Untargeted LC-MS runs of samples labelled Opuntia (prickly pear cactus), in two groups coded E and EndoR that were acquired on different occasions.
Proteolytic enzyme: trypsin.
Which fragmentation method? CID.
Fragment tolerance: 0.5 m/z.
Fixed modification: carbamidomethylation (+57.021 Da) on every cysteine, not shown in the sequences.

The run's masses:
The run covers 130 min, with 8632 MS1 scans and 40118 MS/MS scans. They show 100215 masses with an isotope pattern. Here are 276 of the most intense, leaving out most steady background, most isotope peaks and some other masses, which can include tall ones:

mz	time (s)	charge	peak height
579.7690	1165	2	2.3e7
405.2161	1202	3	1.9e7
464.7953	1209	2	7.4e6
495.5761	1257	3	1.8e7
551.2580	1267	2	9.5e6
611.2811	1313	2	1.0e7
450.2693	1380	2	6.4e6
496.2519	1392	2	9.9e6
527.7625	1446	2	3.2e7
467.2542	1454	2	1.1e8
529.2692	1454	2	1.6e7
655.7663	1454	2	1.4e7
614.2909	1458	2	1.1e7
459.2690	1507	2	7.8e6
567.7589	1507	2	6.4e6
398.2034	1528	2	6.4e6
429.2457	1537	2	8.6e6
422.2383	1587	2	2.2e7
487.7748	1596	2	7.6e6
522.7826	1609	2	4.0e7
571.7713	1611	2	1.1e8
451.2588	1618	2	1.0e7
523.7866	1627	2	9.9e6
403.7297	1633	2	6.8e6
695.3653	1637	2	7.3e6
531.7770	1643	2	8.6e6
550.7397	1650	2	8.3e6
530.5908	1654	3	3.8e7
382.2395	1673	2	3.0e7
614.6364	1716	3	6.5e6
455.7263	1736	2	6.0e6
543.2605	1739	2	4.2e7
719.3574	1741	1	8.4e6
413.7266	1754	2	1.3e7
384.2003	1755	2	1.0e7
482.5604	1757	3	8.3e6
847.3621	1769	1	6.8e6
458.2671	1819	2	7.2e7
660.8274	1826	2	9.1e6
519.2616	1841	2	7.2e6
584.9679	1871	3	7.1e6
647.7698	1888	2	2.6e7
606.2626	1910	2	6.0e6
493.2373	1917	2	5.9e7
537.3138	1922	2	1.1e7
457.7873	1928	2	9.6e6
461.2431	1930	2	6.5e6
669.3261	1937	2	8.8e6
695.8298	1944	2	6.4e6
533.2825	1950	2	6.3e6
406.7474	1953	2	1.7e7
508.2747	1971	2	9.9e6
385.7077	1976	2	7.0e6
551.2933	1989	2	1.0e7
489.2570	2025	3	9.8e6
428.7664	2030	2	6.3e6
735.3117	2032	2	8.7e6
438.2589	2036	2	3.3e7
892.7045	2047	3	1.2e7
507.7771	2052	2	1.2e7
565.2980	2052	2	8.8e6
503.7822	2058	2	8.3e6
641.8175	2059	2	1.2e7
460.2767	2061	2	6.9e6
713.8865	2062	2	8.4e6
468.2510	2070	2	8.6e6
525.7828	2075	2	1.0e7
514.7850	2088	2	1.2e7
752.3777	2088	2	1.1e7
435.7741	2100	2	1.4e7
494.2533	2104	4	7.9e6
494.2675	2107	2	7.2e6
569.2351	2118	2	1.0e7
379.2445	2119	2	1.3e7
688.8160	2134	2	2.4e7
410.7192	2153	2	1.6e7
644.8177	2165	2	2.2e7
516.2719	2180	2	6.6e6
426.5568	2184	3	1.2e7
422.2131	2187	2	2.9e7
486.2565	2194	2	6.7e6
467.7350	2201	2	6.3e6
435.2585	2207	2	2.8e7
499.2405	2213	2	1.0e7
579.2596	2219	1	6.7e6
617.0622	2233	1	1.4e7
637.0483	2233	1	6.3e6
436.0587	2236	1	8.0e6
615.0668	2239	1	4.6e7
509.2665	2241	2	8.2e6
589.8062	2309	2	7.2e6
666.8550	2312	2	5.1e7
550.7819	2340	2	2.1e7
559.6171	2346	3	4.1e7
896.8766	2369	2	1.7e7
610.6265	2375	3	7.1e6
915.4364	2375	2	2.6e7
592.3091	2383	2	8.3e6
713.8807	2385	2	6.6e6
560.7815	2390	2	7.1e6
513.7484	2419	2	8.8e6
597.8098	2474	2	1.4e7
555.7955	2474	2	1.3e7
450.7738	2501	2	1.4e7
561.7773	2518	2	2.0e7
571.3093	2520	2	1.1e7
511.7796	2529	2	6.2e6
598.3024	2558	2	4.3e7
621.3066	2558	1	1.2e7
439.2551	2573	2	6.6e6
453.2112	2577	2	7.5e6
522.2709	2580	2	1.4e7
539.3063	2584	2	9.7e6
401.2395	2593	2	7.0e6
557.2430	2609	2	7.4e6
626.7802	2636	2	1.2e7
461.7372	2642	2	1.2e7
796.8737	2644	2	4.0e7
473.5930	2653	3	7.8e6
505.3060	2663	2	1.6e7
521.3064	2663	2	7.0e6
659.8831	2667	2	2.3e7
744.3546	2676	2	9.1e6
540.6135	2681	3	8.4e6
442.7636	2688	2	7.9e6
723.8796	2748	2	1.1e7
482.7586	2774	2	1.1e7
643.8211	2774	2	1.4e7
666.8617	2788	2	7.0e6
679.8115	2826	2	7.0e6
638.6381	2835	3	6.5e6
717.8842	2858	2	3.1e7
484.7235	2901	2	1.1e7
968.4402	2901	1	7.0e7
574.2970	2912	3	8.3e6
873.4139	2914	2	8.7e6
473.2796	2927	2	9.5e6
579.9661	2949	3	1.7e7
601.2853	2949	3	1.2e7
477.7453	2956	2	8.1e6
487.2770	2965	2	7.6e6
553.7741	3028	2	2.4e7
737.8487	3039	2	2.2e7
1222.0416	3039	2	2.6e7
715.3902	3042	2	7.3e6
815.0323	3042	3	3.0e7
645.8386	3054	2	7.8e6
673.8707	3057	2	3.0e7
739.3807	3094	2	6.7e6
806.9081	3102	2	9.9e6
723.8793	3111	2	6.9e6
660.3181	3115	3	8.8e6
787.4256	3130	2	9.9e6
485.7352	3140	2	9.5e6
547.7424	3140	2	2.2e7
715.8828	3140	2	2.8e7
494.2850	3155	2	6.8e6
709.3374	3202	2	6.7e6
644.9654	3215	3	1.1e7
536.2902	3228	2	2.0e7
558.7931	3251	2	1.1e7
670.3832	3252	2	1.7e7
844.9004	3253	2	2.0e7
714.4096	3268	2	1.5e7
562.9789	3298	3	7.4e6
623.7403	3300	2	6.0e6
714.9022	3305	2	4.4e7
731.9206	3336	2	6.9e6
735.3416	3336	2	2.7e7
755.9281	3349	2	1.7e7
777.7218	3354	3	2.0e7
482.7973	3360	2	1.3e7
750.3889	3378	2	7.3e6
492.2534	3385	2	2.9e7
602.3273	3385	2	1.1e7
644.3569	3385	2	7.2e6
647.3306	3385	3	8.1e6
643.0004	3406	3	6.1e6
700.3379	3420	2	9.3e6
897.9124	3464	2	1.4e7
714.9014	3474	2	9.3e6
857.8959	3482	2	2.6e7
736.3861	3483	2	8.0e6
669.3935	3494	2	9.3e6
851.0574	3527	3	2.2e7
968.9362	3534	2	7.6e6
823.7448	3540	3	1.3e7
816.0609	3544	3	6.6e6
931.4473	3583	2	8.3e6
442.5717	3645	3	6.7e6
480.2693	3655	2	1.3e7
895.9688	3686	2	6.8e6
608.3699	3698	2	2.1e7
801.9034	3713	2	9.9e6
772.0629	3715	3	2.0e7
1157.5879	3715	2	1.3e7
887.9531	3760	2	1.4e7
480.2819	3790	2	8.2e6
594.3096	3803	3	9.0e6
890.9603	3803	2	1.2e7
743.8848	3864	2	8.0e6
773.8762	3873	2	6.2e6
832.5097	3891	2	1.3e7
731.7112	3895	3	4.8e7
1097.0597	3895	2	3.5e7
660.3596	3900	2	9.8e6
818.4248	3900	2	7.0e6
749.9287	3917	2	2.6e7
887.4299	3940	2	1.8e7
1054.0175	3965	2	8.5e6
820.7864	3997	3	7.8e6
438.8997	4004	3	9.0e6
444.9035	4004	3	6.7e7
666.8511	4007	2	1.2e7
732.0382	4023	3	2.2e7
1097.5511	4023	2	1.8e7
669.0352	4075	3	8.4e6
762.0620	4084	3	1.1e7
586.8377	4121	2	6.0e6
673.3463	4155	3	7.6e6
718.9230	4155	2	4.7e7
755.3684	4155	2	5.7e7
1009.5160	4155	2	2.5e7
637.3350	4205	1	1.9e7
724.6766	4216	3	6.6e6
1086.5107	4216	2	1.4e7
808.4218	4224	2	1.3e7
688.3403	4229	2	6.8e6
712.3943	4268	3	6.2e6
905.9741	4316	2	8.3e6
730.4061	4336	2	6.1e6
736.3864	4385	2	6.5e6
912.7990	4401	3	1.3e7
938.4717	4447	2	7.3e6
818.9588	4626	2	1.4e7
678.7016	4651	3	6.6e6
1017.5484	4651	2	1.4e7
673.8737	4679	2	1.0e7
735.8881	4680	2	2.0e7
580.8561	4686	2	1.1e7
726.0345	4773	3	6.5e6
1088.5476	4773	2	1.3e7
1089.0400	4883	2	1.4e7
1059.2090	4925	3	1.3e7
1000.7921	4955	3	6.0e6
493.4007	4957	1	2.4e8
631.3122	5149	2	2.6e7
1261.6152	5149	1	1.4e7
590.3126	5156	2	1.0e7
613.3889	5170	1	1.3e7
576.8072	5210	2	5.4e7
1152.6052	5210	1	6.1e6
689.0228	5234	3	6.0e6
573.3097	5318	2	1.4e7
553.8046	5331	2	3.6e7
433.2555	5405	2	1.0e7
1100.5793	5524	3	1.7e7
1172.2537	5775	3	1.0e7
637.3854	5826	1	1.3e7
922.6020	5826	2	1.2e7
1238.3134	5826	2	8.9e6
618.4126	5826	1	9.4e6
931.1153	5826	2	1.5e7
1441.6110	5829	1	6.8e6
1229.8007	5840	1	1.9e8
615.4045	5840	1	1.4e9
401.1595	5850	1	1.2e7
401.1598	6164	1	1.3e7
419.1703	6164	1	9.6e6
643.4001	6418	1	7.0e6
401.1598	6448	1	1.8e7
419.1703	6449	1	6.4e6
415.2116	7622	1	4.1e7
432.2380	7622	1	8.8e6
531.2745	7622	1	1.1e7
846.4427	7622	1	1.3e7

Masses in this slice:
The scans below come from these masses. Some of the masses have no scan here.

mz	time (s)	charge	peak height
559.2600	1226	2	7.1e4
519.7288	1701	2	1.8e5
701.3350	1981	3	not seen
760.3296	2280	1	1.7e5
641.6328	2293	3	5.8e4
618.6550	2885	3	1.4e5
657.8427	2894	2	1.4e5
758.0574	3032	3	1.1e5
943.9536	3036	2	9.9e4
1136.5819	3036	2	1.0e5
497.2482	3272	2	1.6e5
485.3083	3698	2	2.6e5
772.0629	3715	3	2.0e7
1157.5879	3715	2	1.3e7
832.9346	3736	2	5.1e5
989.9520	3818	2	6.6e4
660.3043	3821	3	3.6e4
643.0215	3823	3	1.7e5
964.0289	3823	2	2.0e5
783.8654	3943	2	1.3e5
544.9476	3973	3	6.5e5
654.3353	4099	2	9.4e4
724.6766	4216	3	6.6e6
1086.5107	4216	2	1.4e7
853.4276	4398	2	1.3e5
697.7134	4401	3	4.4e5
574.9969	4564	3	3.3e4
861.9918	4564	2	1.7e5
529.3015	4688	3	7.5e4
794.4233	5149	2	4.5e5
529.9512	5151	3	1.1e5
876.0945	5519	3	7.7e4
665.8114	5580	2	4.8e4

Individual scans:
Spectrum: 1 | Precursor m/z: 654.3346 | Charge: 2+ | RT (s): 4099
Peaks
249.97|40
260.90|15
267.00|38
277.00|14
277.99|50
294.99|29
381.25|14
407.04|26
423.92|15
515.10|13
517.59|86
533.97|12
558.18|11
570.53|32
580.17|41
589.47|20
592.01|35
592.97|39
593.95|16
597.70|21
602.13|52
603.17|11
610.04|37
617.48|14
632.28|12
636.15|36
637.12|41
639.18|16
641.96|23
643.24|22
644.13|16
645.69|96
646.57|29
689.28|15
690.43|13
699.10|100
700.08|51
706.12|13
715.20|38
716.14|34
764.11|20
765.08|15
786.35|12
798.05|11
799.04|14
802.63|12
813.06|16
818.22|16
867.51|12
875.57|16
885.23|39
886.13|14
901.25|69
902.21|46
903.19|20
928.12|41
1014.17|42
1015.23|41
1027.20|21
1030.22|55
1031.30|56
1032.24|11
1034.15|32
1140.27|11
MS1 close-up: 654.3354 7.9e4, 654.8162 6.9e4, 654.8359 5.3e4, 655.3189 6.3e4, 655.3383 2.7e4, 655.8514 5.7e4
Labelled peaks:
602.13 y(6)
715.20 y(7)
901.25 y(8)
1030.22 y(9)
277.99 b(2)
407.04 b(3)
592.97 b(4)
706.12 b(5)
260.90 b(2)-NH3
249.97 a(2)
593.95 b(4) iso1
603.17 y(6) iso1
902.21 y(8) iso1
Candidate: NYEWIDVLGAK
Reliability: 0.95

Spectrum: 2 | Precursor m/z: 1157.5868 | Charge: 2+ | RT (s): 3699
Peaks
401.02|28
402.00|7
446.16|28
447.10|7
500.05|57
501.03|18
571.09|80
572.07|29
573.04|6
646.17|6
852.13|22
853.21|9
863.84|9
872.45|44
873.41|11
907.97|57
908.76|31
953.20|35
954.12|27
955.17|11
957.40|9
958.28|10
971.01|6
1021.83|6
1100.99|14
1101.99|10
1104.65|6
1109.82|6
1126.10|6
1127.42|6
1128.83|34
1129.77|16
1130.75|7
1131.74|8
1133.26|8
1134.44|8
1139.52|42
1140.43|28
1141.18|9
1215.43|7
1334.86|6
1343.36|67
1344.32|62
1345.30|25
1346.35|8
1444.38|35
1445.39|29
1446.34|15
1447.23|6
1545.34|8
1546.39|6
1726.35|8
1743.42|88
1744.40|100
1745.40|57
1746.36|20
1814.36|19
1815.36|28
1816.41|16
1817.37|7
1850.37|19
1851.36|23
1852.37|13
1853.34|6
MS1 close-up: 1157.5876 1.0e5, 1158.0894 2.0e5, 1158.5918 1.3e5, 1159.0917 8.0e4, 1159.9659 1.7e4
Labelled peaks:
446.16 y(4)
646.17 y(6)
1133.26 y(10)
1343.36 y(12)
1444.38 y(13)
1743.42 y(16)
872.45 y(16)^2+
907.97 y(17)^2+
957.40 y(18)^2+
1021.83 y(19)^2+
1100.99 y(21)^2+
401.02 b(4)
500.05 b(5)
571.09 b(6)
852.13 b(9)-H2O
953.20 b(10)-H2O
402.00 b(4) iso1
447.10 y(4) iso1
501.03 b(5) iso1
572.07 b(6) iso1
853.21 b(9)-H2O iso1
954.12 b(10)-H2O iso1
1344.32 y(12) iso1
1445.39 y(13) iso1
1744.40 y(16) iso1
Candidate: [Acetyl]-ASAEVAPTTTPLQETETVEVAK
Reliability: 0.99

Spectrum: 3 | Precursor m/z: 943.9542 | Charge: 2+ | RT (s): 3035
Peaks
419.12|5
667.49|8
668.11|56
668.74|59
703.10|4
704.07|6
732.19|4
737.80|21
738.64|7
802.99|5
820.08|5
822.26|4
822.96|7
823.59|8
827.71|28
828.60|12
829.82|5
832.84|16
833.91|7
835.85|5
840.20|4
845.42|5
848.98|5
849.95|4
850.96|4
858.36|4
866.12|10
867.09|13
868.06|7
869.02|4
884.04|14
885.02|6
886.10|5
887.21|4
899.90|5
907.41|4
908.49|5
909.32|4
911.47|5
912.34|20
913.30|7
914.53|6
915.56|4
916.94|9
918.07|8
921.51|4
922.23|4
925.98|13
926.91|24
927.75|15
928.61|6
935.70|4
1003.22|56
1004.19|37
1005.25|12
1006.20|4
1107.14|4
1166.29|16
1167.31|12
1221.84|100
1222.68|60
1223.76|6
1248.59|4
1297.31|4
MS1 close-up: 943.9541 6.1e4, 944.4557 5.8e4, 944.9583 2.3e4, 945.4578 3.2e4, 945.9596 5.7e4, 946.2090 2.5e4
Labelled peaks:
419.12 y(4)
732.19 y(7)
1003.22 y(10)
1166.29 y(11)
1297.31 y(12)
884.04 b(8)
703.10 b(7)-H2O
704.07 b(7)-NH3
866.12 b(8)-H2O
867.09 b(8)-NH3
868.06 b(8)-NH3 iso1
885.02 b(8) iso1
1004.19 y(10) iso1
1167.31 y(11) iso1
Candidate: LGM[Oxidation]GTNMYPSSSLLGQSK
Reliability: 0.45
Not ruled out: LGMGTNM[Oxidation]YPSSSLLGQSK (0.40)
The peaks do not settle the modification site.

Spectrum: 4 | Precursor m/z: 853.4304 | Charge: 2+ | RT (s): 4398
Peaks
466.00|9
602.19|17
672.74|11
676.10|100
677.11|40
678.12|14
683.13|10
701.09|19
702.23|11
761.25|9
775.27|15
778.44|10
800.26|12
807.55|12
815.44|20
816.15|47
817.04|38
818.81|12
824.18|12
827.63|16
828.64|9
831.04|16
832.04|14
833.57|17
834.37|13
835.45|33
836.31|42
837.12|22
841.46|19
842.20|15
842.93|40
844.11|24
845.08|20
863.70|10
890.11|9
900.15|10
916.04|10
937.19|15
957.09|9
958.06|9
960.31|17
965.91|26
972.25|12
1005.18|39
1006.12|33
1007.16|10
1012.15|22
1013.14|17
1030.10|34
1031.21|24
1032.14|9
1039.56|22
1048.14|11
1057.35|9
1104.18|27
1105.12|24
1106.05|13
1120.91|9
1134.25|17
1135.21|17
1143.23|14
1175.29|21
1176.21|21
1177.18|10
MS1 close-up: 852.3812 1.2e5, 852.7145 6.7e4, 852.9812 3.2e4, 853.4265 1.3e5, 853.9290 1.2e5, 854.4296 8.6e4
Labelled peaks:
466.00 y(4)
676.10 y(6)
775.27 y(7)
890.11 y(8)
1005.18 y(9)
1104.18 y(10)
1175.29 y(11)
701.09 b(7)
816.15 b(8)
1030.10 b(10)
683.13 b(7)-H2O
677.11 y(6) iso1
702.23 b(7) iso1
1031.21 b(10) iso1
1105.12 y(10) iso1
Candidate: GCLSLAVDDVPIFDGK
Reliability: 0.90

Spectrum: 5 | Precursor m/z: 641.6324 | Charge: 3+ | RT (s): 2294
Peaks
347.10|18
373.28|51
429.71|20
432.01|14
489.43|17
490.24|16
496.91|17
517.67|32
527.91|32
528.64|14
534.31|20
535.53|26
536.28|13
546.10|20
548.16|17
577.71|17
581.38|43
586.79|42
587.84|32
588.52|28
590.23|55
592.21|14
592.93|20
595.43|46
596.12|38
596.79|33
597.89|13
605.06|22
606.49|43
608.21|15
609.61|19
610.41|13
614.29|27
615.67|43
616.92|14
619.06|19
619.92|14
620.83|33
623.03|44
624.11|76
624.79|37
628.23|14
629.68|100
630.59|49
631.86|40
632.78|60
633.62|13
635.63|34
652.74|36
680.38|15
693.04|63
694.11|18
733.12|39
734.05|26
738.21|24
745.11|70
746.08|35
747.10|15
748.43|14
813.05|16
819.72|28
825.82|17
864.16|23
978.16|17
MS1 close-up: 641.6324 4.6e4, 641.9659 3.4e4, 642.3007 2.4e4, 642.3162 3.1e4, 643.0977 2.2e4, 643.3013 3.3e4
Labelled peaks: none made
Candidate: unassigned

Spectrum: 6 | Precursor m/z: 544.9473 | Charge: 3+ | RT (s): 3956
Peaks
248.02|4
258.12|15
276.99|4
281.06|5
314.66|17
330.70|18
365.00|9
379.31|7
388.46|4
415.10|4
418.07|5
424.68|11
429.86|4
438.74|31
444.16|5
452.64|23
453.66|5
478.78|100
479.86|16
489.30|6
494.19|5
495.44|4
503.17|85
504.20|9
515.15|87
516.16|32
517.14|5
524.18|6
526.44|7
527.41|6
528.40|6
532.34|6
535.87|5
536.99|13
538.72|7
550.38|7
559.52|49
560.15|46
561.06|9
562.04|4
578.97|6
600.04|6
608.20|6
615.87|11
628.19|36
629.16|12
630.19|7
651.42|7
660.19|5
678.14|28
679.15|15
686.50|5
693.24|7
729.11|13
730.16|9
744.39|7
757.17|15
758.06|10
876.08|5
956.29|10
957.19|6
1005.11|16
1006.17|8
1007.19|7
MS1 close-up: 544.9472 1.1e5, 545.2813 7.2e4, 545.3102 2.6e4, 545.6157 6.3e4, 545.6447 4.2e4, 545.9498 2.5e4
Labelled peaks:
248.02 y(2)
418.07 y(4)
515.15 y(5)
258.12 y(5)^2+
628.19 y(6)
314.66 y(6)^2+
757.17 y(7)
452.64 y(8)^2+
600.04 b(5)
729.11 b(6)
365.00 b(6)^2+
438.74 b(7)^2+
1005.11 b(8)
503.17 b(8)^2+
559.52 b(9)^2+
608.20 b(10)^2+
693.24 b(12)^2+
516.16 y(5) iso1
629.16 y(6) iso1
1006.17 b(8) iso1
Candidate: DAHIYEFELPGLTK
Reliability: 0.99

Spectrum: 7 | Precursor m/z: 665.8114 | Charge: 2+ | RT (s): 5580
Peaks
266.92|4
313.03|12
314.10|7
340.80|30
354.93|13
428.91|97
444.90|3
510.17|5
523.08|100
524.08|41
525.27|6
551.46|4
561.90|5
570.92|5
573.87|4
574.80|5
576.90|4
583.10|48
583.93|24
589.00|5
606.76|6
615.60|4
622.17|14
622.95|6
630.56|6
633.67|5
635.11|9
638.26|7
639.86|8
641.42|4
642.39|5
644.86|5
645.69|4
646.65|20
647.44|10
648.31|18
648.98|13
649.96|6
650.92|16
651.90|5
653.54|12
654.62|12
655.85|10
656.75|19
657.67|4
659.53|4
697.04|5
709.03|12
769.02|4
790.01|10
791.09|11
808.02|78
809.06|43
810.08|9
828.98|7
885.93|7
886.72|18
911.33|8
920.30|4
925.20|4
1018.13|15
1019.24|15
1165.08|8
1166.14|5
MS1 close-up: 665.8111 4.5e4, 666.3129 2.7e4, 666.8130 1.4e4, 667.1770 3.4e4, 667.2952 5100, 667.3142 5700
Labelled peaks:
313.03 y(2)
523.08 y(4)
622.17 y(5)
561.90 b(6)
709.03 b(7)
808.02 b(8)
1018.13 b(10)
790.01 b(8)-H2O
656.75 parent-H2O^2+
524.08 y(4) iso1
809.06 b(8) iso1
Candidate: EGGCGTFVPLFF
Reliability: 0.45

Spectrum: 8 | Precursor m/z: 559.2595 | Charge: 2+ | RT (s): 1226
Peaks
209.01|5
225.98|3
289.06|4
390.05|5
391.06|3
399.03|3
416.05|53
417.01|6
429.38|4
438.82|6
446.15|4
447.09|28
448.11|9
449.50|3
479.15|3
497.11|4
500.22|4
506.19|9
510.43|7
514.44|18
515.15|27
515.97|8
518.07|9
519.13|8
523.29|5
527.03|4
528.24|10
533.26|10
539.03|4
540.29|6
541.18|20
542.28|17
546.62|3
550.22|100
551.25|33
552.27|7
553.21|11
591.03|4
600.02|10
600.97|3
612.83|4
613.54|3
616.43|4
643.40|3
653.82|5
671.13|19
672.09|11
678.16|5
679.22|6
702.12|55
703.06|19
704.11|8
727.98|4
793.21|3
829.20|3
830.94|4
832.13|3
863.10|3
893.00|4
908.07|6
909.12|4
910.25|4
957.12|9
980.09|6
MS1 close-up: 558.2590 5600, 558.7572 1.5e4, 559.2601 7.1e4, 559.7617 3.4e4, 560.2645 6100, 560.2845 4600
Labelled peaks:
289.06 y(3)
390.05 y(4)
447.09 y(5)
518.07 y(6)
702.12 y(8)
416.05 b(4)
600.02 b(6)
671.13 b(7)
829.20 b(9)
957.12 b(10)
399.03 b(4)-NH3
550.22 parent-H2O^2+
417.01 b(4) iso1
448.11 y(5) iso1
600.97 b(6) iso1
672.09 b(7) iso1
703.06 y(8) iso1
Candidate: TANEPSAGTQAA
Reliability: 0.99

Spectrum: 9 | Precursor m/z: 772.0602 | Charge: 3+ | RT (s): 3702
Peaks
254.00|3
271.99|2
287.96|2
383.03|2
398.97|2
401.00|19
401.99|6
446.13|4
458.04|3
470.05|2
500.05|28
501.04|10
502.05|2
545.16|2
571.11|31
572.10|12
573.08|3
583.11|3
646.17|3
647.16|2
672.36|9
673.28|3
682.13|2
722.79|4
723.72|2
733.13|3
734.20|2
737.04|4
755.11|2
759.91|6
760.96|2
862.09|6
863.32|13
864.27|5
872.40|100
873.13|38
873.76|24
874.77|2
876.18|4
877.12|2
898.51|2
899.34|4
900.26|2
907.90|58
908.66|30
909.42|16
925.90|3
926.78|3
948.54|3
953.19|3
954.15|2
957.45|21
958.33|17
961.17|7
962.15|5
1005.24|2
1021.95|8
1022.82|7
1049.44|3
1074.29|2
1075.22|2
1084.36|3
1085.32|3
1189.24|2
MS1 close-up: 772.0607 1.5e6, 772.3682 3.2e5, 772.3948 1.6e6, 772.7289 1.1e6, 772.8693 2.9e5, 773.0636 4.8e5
Same neutral mass as scan 2, in a different charge state and at about the same time. Recurring here: that scan's b(4), b(5), b(6), y(4), y(16)^2+, y(17)^2+, y(18)^2+ and y(19)^2+.
Labelled peaks:
446.13 y(4)
545.16 y(5)
1005.24 y(9)
672.36 y(12)^2+
722.79 y(13)^2+
872.40 y(16)^2+
907.90 y(17)^2+
957.45 y(18)^2+
1021.95 y(19)^2+
271.99 b(3)
401.00 b(4)
500.05 b(5)
571.11 b(6)
1084.36 b(21)^2+
863.32 y(16)-H2O^2+
254.00 b(3)-H2O
401.99 b(4) iso1
501.04 b(5) iso1
572.10 b(6) iso1
Candidate: [Acetyl]-ASAEVAPTTTPLQETETVEVAK
Reliability: 0.99

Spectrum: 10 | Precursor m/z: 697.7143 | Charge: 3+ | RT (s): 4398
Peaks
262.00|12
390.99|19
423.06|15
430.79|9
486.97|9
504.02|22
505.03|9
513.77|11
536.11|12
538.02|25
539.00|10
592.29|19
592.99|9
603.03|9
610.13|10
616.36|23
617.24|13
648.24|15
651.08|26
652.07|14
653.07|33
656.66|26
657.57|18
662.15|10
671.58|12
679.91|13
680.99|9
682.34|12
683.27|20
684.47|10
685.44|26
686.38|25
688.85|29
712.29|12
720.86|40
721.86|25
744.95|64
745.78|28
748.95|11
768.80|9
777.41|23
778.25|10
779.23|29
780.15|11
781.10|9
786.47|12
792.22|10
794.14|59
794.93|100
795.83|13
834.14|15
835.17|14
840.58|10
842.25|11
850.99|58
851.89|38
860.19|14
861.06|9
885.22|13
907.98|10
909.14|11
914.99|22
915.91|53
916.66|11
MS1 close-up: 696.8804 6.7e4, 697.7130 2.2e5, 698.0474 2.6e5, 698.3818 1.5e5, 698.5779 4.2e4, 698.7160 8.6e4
Labelled peaks:
423.06 y(3)
538.02 y(4)
651.08 y(5)
779.23 y(7)
616.36 y(11)^2+
744.95 y(13)^2+
794.93 y(14)^2+
850.99 y(15)^2+
915.91 y(16)^2+
262.00 b(2)
390.99 b(3)
504.02 b(4)
603.03 b(5)
860.19 b(7)
430.79 b(7)^2+
592.29 b(10)^2+
656.66 b(11)^2+
720.86 b(13)^2+
777.41 b(14)^2+
885.22 b(16)^2+
685.44 b(12)^2+ or y(12)-H2O^2+
505.03 b(4) iso1
539.00 y(4) iso1
652.07 y(5) iso1
780.15 y(7) iso1
861.06 b(7) iso1
Candidate: FNEIVTRPLLEGALDTFR
Reliability: 0.99

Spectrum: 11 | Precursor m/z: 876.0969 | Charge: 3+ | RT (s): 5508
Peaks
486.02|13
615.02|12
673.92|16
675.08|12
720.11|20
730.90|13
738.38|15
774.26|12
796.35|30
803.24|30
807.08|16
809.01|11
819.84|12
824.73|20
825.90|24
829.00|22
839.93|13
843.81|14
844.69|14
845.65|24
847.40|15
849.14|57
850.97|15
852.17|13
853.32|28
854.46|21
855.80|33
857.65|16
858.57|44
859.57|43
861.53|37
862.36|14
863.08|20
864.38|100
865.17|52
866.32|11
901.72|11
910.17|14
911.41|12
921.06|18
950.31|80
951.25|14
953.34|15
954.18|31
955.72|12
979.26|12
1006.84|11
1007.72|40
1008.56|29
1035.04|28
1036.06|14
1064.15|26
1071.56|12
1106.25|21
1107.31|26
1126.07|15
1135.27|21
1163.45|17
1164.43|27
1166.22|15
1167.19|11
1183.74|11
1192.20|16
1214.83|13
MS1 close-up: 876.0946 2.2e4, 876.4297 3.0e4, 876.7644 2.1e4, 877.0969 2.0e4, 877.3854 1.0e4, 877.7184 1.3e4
Labelled peaks:
864.38 y(10)
1192.20 y(25)^2+
730.90 b(13)^2+
796.35 b(14)^2+
954.18 b(19)^2+
1135.27 b(23)^2+
1163.45 b(24)^2+
847.40 y(10)-NH3
Candidate: DKDAM[Oxidation]VLSVLQMLMGGGGSFSAGGPGK
Reliability: 0.60
Not ruled out: DKDAMVLSVLQM[Oxidation]LMGGGGSFSAGGPGK (0.35)
The peaks do not settle the modification site.

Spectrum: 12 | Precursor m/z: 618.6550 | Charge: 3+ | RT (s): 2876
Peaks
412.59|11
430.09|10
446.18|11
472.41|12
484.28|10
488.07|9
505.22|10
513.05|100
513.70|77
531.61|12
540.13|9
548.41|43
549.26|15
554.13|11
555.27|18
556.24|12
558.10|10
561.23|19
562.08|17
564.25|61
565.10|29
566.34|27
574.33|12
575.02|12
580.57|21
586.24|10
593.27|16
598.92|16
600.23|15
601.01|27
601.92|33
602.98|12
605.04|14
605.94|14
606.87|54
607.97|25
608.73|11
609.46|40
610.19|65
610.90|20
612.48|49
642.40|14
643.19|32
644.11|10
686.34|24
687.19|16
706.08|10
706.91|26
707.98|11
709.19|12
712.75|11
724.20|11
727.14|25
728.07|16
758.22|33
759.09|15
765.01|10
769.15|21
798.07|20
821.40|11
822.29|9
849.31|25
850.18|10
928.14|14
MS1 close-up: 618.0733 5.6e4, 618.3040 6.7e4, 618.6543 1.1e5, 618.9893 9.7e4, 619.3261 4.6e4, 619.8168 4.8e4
Labelled peaks:
430.09 y(4)
586.24 y(6)
758.22 y(8)
472.41 y(10)^2+
564.25 y(12)^2+
686.34 y(14)^2+
821.40 y(16)^2+
727.14 b(6)
712.75 b(14)^2+
709.19 b(6)-H2O
612.48 parent-H2O^3+
759.09 y(8) iso1
Candidate: DPNRPFPSGQGDGVGLLK
Reliability: 0.99

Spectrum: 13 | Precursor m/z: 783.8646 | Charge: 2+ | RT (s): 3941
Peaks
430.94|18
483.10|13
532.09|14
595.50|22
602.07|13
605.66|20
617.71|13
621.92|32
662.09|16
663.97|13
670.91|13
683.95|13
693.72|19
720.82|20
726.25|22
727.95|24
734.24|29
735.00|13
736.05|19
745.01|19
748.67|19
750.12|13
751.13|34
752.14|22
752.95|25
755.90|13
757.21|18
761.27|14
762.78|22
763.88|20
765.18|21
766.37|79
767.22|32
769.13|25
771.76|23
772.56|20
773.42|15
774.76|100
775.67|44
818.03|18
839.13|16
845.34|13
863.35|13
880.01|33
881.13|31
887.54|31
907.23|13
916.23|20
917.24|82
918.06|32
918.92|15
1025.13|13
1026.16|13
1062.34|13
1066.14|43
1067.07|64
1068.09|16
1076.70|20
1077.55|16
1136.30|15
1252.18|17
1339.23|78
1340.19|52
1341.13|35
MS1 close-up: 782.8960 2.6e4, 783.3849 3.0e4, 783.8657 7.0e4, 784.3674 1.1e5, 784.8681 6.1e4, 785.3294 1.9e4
Labelled peaks:
621.92 y(5)
751.13 y(6)
880.01 y(7)
1066.14 y(8)
1252.18 y(9)
1339.23 y(10)
734.24 y(11)^2+
774.76 parent-H2O^2+
1340.19 y(10) iso1
Candidate: VQSWWEENDVFK
Reliability: 0.99

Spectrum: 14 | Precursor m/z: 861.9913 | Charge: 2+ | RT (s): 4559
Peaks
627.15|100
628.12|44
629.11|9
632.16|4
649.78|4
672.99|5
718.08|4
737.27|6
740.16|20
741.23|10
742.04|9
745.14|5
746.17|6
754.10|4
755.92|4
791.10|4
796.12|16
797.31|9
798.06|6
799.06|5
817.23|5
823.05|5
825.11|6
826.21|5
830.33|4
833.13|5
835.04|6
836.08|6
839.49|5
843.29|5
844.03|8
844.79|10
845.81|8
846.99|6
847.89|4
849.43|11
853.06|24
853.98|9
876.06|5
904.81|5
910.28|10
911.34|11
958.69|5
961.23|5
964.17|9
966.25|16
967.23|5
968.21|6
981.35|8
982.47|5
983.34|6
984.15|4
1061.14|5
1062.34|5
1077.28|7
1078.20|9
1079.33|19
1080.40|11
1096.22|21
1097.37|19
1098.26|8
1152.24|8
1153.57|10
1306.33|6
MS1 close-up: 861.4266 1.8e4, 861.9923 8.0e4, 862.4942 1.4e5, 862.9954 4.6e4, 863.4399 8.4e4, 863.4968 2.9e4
Labelled peaks:
627.15 y(5)
740.16 y(6)
910.28 y(8)
981.35 y(9)
1152.24 y(11)
983.34 b(10)
1096.22 b(11)
1306.33 b(13)
1077.28 y(10)-H2O
796.12 b(8)-NH3
966.25 b(10)-NH3
1079.33 b(11)-NH3
1078.20 b(11)-H2O or y(10)-NH3
741.23 y(6) iso1
797.31 b(8)-NH3 iso1
967.23 b(10)-NH3 iso1
982.47 y(9) iso1
984.15 b(10) iso1
1080.40 b(11)-NH3 iso1
Candidate: QTLDLGNAGLIPLEIR
Reliability: 0.99

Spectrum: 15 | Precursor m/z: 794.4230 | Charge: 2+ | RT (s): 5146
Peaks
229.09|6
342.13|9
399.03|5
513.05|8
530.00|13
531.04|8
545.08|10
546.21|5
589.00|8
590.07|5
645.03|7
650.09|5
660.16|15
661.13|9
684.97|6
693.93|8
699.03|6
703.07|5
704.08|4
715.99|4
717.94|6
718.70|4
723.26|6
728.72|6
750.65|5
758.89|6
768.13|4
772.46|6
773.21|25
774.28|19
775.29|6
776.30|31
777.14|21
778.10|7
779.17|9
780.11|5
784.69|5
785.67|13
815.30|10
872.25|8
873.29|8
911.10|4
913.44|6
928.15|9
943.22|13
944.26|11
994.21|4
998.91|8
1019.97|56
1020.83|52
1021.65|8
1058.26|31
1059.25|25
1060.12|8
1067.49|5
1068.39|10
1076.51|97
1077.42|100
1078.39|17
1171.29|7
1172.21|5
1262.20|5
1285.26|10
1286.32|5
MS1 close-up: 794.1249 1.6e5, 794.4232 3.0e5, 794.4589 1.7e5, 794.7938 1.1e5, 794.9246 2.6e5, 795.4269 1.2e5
Labelled peaks:
545.08 y(4)
660.16 y(5)
773.21 y(6)
872.25 y(7)
943.22 y(8)
1058.26 y(9)
1171.29 y(10)
1285.26 y(11)
530.00 b(5)
645.03 b(6)
715.99 b(7)
815.30 b(8)
928.15 b(9)
342.13 y(3)-NH3
399.03 b(4)-H2O
513.05 b(5)-NH3
699.03 b(7)-NH3
911.10 b(9)-NH3
546.21 y(4) iso1
1059.25 y(9) iso1
1172.21 y(10) iso1
1286.32 y(11) iso1
Candidate: NSTNIDAVIDWLVK
Reliability: 0.99

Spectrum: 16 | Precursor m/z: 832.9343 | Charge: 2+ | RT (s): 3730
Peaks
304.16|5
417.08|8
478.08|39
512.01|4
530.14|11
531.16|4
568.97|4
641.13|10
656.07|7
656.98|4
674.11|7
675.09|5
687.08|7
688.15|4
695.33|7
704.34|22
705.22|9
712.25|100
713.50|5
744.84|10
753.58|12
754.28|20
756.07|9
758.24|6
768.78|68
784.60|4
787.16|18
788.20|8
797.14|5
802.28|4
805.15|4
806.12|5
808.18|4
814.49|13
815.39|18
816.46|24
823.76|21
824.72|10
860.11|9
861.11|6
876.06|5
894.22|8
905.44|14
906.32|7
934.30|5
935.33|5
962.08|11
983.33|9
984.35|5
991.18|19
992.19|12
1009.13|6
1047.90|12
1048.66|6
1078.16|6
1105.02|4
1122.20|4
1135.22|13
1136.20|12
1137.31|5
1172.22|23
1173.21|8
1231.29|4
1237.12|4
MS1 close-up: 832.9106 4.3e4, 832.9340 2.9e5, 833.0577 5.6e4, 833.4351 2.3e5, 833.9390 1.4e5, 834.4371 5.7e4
Labelled peaks: none made
Candidate: unidentified

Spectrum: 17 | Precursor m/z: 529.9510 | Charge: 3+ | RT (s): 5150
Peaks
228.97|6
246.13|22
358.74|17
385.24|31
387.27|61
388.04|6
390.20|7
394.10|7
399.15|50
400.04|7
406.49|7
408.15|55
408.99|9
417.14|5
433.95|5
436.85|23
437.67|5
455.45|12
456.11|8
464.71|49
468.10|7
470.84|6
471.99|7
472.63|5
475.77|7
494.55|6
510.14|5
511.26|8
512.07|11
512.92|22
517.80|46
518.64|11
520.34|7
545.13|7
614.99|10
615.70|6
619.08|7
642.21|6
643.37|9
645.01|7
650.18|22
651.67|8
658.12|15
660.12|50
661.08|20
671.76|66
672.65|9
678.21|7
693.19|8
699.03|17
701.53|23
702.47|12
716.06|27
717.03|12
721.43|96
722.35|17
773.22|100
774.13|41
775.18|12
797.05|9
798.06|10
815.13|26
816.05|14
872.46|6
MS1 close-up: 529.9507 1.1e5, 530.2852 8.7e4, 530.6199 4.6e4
The same neutral mass as scan 15, at another charge and at about the same time. Recurring here: that scan's b(6), b(7), b(8), y(4), y(5), y(6) and y(7).
Labelled peaks:
545.13 y(4)
660.12 y(5)
773.22 y(6)
387.27 y(6)^2+
872.46 y(7)
436.85 y(7)^2+
471.99 y(8)^2+
643.37 y(11)^2+
645.01 b(6)
716.06 b(7)
358.74 b(7)^2+
815.13 b(8)
408.15 b(8)^2+
464.71 b(9)^2+
614.99 b(11)^2+
671.76 b(12)^2+
721.43 b(13)^2+
228.97 y(2)-NH3
642.21 y(5)-H2O
512.07 b(5)-H2O
399.15 b(8)-H2O^2+
661.08 y(5) iso1
717.03 b(7) iso1
774.13 y(6) iso1
816.05 b(8) iso1
Candidate: NSTNIDAVIDWLVK
Reliability: 0.99

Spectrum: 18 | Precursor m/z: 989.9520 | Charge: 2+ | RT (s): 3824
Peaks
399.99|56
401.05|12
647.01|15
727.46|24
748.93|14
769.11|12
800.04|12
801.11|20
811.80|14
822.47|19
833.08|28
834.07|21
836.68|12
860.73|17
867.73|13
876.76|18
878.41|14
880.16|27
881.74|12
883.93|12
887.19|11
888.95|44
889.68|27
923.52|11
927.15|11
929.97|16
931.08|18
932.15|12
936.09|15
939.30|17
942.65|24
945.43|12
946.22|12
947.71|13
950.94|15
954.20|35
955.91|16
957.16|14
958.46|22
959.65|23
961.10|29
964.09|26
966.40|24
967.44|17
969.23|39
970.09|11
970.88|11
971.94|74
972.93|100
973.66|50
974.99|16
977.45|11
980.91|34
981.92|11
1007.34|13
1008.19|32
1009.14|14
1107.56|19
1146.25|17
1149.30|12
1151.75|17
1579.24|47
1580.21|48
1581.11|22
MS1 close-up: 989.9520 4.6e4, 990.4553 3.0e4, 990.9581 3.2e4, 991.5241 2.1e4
Labelled peaks:
399.99 y(3)
801.11 y(6)
1146.25 y(9)
888.95 y(14)^2+
647.01 b(6)
833.08 b(7)
1579.24 b(13)
929.97 y(7) or b(8)-H2O
980.91 parent-H2O^2+
401.05 y(3) iso1
1580.21 b(13) iso1
Candidate: DSPYALWDTECQLPQR
Reliability: 0.90

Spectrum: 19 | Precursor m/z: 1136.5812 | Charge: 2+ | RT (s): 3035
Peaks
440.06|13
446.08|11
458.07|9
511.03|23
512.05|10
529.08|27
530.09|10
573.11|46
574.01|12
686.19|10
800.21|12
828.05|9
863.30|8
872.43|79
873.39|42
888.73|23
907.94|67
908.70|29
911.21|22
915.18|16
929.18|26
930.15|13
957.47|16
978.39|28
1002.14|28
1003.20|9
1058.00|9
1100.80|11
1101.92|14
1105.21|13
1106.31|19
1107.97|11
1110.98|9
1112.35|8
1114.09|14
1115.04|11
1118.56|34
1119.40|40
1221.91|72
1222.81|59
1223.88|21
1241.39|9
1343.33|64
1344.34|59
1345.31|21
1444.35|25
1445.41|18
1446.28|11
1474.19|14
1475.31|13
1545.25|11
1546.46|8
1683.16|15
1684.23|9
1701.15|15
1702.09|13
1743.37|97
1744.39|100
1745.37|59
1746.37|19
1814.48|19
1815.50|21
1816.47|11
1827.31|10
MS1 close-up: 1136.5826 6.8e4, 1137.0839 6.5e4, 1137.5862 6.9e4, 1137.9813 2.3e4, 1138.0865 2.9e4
Compared with scan 9, the neutral mass is about 42.01 Da lighter. The peaks in common include scan 9's y(4), y(16)^2+, y(17)^2+ and y(18)^2+. Shifted by that mass: that scan's b(5) to 458.07, b(6) to 529.08.
Labelled peaks:
446.08 y(4)
1343.33 y(12)
1444.35 y(13)
872.43 y(16)^2+
1814.48 y(17)
907.94 y(17)^2+
957.47 y(18)^2+
1100.80 y(21)^2+
458.07 b(5)
529.08 b(6)
828.05 b(9)
929.18 b(10)
440.06 b(5)-H2O
511.03 b(6)-H2O
911.21 b(10)-H2O
800.21 a(9)
512.05 b(6)-H2O iso1
530.09 b(6) iso1
930.15 b(10) iso1
1344.34 y(12) iso1
1445.41 y(13) iso1
1815.50 y(17) iso1
Candidate: ASAEVAPTTTPLQETETVEVAK
Reliability: 0.90

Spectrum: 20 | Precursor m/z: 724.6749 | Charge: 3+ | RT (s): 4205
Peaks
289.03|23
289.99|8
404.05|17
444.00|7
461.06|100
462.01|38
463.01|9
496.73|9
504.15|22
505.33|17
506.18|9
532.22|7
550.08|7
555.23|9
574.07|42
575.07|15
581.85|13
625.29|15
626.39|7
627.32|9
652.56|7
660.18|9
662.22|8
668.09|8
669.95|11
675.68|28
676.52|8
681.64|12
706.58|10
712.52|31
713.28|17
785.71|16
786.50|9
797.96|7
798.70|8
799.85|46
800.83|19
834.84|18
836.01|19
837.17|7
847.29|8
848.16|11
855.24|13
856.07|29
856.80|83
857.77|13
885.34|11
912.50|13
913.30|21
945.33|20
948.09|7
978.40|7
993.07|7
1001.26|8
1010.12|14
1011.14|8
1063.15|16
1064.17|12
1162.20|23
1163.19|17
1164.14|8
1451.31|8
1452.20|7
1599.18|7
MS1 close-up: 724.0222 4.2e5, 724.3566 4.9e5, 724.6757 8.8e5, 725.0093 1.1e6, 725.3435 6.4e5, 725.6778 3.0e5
Labelled peaks:
289.03 y(2)
404.05 y(3)
461.06 y(4)
574.07 y(5)
836.01 y(7)
1010.12 y(9)
555.23 y(10)^2+
662.22 y(12)^2+
834.84 y(15)^2+
945.33 y(17)^2+
1001.26 y(18)^2+
504.15 b(5)
1063.15 b(10)
532.22 b(10)^2+
1162.20 b(11)
581.85 b(11)^2+
625.29 b(12)^2+
1451.31 b(14)
799.85 b(15)^2+
856.80 b(16)^2+
885.34 b(17)^2+
444.00 y(4)-NH3
847.29 b(16)-H2O^2+
462.01 y(4) iso1
575.07 y(5) iso1
837.17 y(7) iso1
1011.14 y(9) iso1
1064.17 b(10) iso1
1163.19 b(11) iso1
1452.20 b(14) iso1
Candidate: GILGYTEDDVVSSDFIGDNR
Reliability: 0.99

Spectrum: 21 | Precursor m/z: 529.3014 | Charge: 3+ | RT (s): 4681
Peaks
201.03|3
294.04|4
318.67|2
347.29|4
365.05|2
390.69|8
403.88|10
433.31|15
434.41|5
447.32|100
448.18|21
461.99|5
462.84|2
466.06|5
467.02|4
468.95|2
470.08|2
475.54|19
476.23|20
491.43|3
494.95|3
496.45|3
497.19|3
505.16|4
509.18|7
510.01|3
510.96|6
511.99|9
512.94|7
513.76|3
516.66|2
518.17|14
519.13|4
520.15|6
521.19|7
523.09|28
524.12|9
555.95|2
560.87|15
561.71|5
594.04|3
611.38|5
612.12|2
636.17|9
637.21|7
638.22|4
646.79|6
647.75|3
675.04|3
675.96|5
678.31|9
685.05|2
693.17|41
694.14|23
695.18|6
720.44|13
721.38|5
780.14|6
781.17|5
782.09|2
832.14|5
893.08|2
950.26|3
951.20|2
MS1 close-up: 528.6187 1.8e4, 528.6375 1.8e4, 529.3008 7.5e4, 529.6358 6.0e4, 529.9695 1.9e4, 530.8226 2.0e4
Labelled peaks:
294.04 y(2)
365.05 y(3)
466.06 y(4)
523.09 y(5)
636.17 y(6)
693.17 y(7)
403.88 y(8)^2+
594.04 b(5)
780.14 b(6)
390.69 b(6)^2+
447.32 b(7)^2+
950.26 b(8)
476.23 b(8)^2+
560.87 b(10)^2+
646.79 b(12)^2+
720.44 b(13)^2+
524.12 y(5) iso1
694.14 y(7) iso1
951.20 b(8) iso1
Candidate: FHLPVWLGIGTAFK
Reliability: 0.99

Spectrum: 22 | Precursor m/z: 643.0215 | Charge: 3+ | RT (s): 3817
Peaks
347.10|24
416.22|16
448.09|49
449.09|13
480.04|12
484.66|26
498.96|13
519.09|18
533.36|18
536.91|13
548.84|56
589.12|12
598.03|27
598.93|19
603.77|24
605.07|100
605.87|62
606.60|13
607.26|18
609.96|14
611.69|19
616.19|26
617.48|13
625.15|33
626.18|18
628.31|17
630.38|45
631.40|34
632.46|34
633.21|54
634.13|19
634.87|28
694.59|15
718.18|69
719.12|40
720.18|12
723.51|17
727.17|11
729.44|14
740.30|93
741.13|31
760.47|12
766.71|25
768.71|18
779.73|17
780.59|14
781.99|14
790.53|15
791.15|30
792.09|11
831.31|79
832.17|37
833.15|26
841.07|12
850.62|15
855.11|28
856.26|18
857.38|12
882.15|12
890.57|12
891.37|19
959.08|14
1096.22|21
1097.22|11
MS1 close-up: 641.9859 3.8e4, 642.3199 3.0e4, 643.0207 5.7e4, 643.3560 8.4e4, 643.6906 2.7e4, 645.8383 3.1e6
Labelled peaks:
347.10 y(3)
448.09 y(4)
519.09 y(5)
718.18 y(7)
831.31 y(8)
416.22 y(8)^2+
480.04 y(9)^2+
536.91 y(10)^2+
850.62 y(15)^2+
598.03 b(5)
855.11 b(7)
484.66 b(8)^2+
548.84 b(9)^2+
605.07 b(10)^2+
740.30 b(13)^2+
449.09 y(4) iso1
719.12 y(7) iso1
832.17 y(8) iso1
856.26 b(7) iso1
Candidate: VQQLEQELQIAQATVTK
Reliability: 0.99

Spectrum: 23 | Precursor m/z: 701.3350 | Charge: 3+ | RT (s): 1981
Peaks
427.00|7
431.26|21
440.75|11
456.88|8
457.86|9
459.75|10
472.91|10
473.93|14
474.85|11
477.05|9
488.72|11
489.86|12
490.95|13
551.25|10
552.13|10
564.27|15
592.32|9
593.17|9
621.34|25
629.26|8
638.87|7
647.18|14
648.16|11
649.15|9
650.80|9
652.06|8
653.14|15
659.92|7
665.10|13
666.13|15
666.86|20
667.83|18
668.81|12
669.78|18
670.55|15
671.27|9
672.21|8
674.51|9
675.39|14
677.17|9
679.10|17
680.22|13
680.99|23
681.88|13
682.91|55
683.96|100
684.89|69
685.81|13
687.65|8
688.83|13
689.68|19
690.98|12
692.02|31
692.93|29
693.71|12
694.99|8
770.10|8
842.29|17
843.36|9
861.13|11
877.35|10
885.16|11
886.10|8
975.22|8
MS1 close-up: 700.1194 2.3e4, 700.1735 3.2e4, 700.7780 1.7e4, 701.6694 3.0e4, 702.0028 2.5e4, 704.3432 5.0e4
Labelled peaks:
477.05 y(4)
677.17 y(6)
459.75 y(9)^2+
564.27 b(9)^2+
621.34 b(11)^2+
669.78 b(12)^2+
877.35 b(16)^2+
Candidate: RPDVWESEQGGPSTVQSSR
Reliability: 0.99

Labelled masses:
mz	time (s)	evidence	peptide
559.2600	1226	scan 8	TANEPSAGTQAA
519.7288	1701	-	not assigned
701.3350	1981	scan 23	RPDVWESEQGGPSTVQSSR
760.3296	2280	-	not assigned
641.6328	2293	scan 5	not assigned
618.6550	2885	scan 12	DPNRPFPSGQGDGVGLLK
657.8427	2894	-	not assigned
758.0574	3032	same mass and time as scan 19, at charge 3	ASAEVAPTTTPLQETETVEVAK
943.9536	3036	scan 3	LGM[Oxidation]GTNMYPSSSLLGQSK (site uncertain)
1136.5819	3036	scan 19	ASAEVAPTTTPLQETETVEVAK
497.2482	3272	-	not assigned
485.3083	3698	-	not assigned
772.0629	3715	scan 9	[Acetyl]-ASAEVAPTTTPLQETETVEVAK
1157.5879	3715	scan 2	[Acetyl]-ASAEVAPTTTPLQETETVEVAK
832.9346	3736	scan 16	not assigned
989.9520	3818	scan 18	DSPYALWDTECQLPQR
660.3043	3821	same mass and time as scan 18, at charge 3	DSPYALWDTECQLPQR
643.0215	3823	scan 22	VQQLEQELQIAQATVTK
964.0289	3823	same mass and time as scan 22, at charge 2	VQQLEQELQIAQATVTK
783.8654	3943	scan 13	VQSWWEENDVFK
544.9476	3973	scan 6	DAHIYEFELPGLTK
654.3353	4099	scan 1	NYEWIDVLGAK
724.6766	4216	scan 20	GILGYTEDDVVSSDFIGDNR
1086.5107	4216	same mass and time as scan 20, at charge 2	GILGYTEDDVVSSDFIGDNR
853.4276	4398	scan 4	GCLSLAVDDVPIFDGK
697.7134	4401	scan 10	FNEIVTRPLLEGALDTFR
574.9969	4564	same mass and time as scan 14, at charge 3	QTLDLGNAGLIPLEIR
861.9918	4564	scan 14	QTLDLGNAGLIPLEIR
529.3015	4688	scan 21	FHLPVWLGIGTAFK
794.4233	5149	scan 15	NSTNIDAVIDWLVK
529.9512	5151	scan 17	NSTNIDAVIDWLVK
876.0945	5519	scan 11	DKDAM[Oxidation]VLSVLQMLMGGGGSFSAGGPGK (site uncertain)
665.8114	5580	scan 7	EGGCGTFVPLFF (only a guess)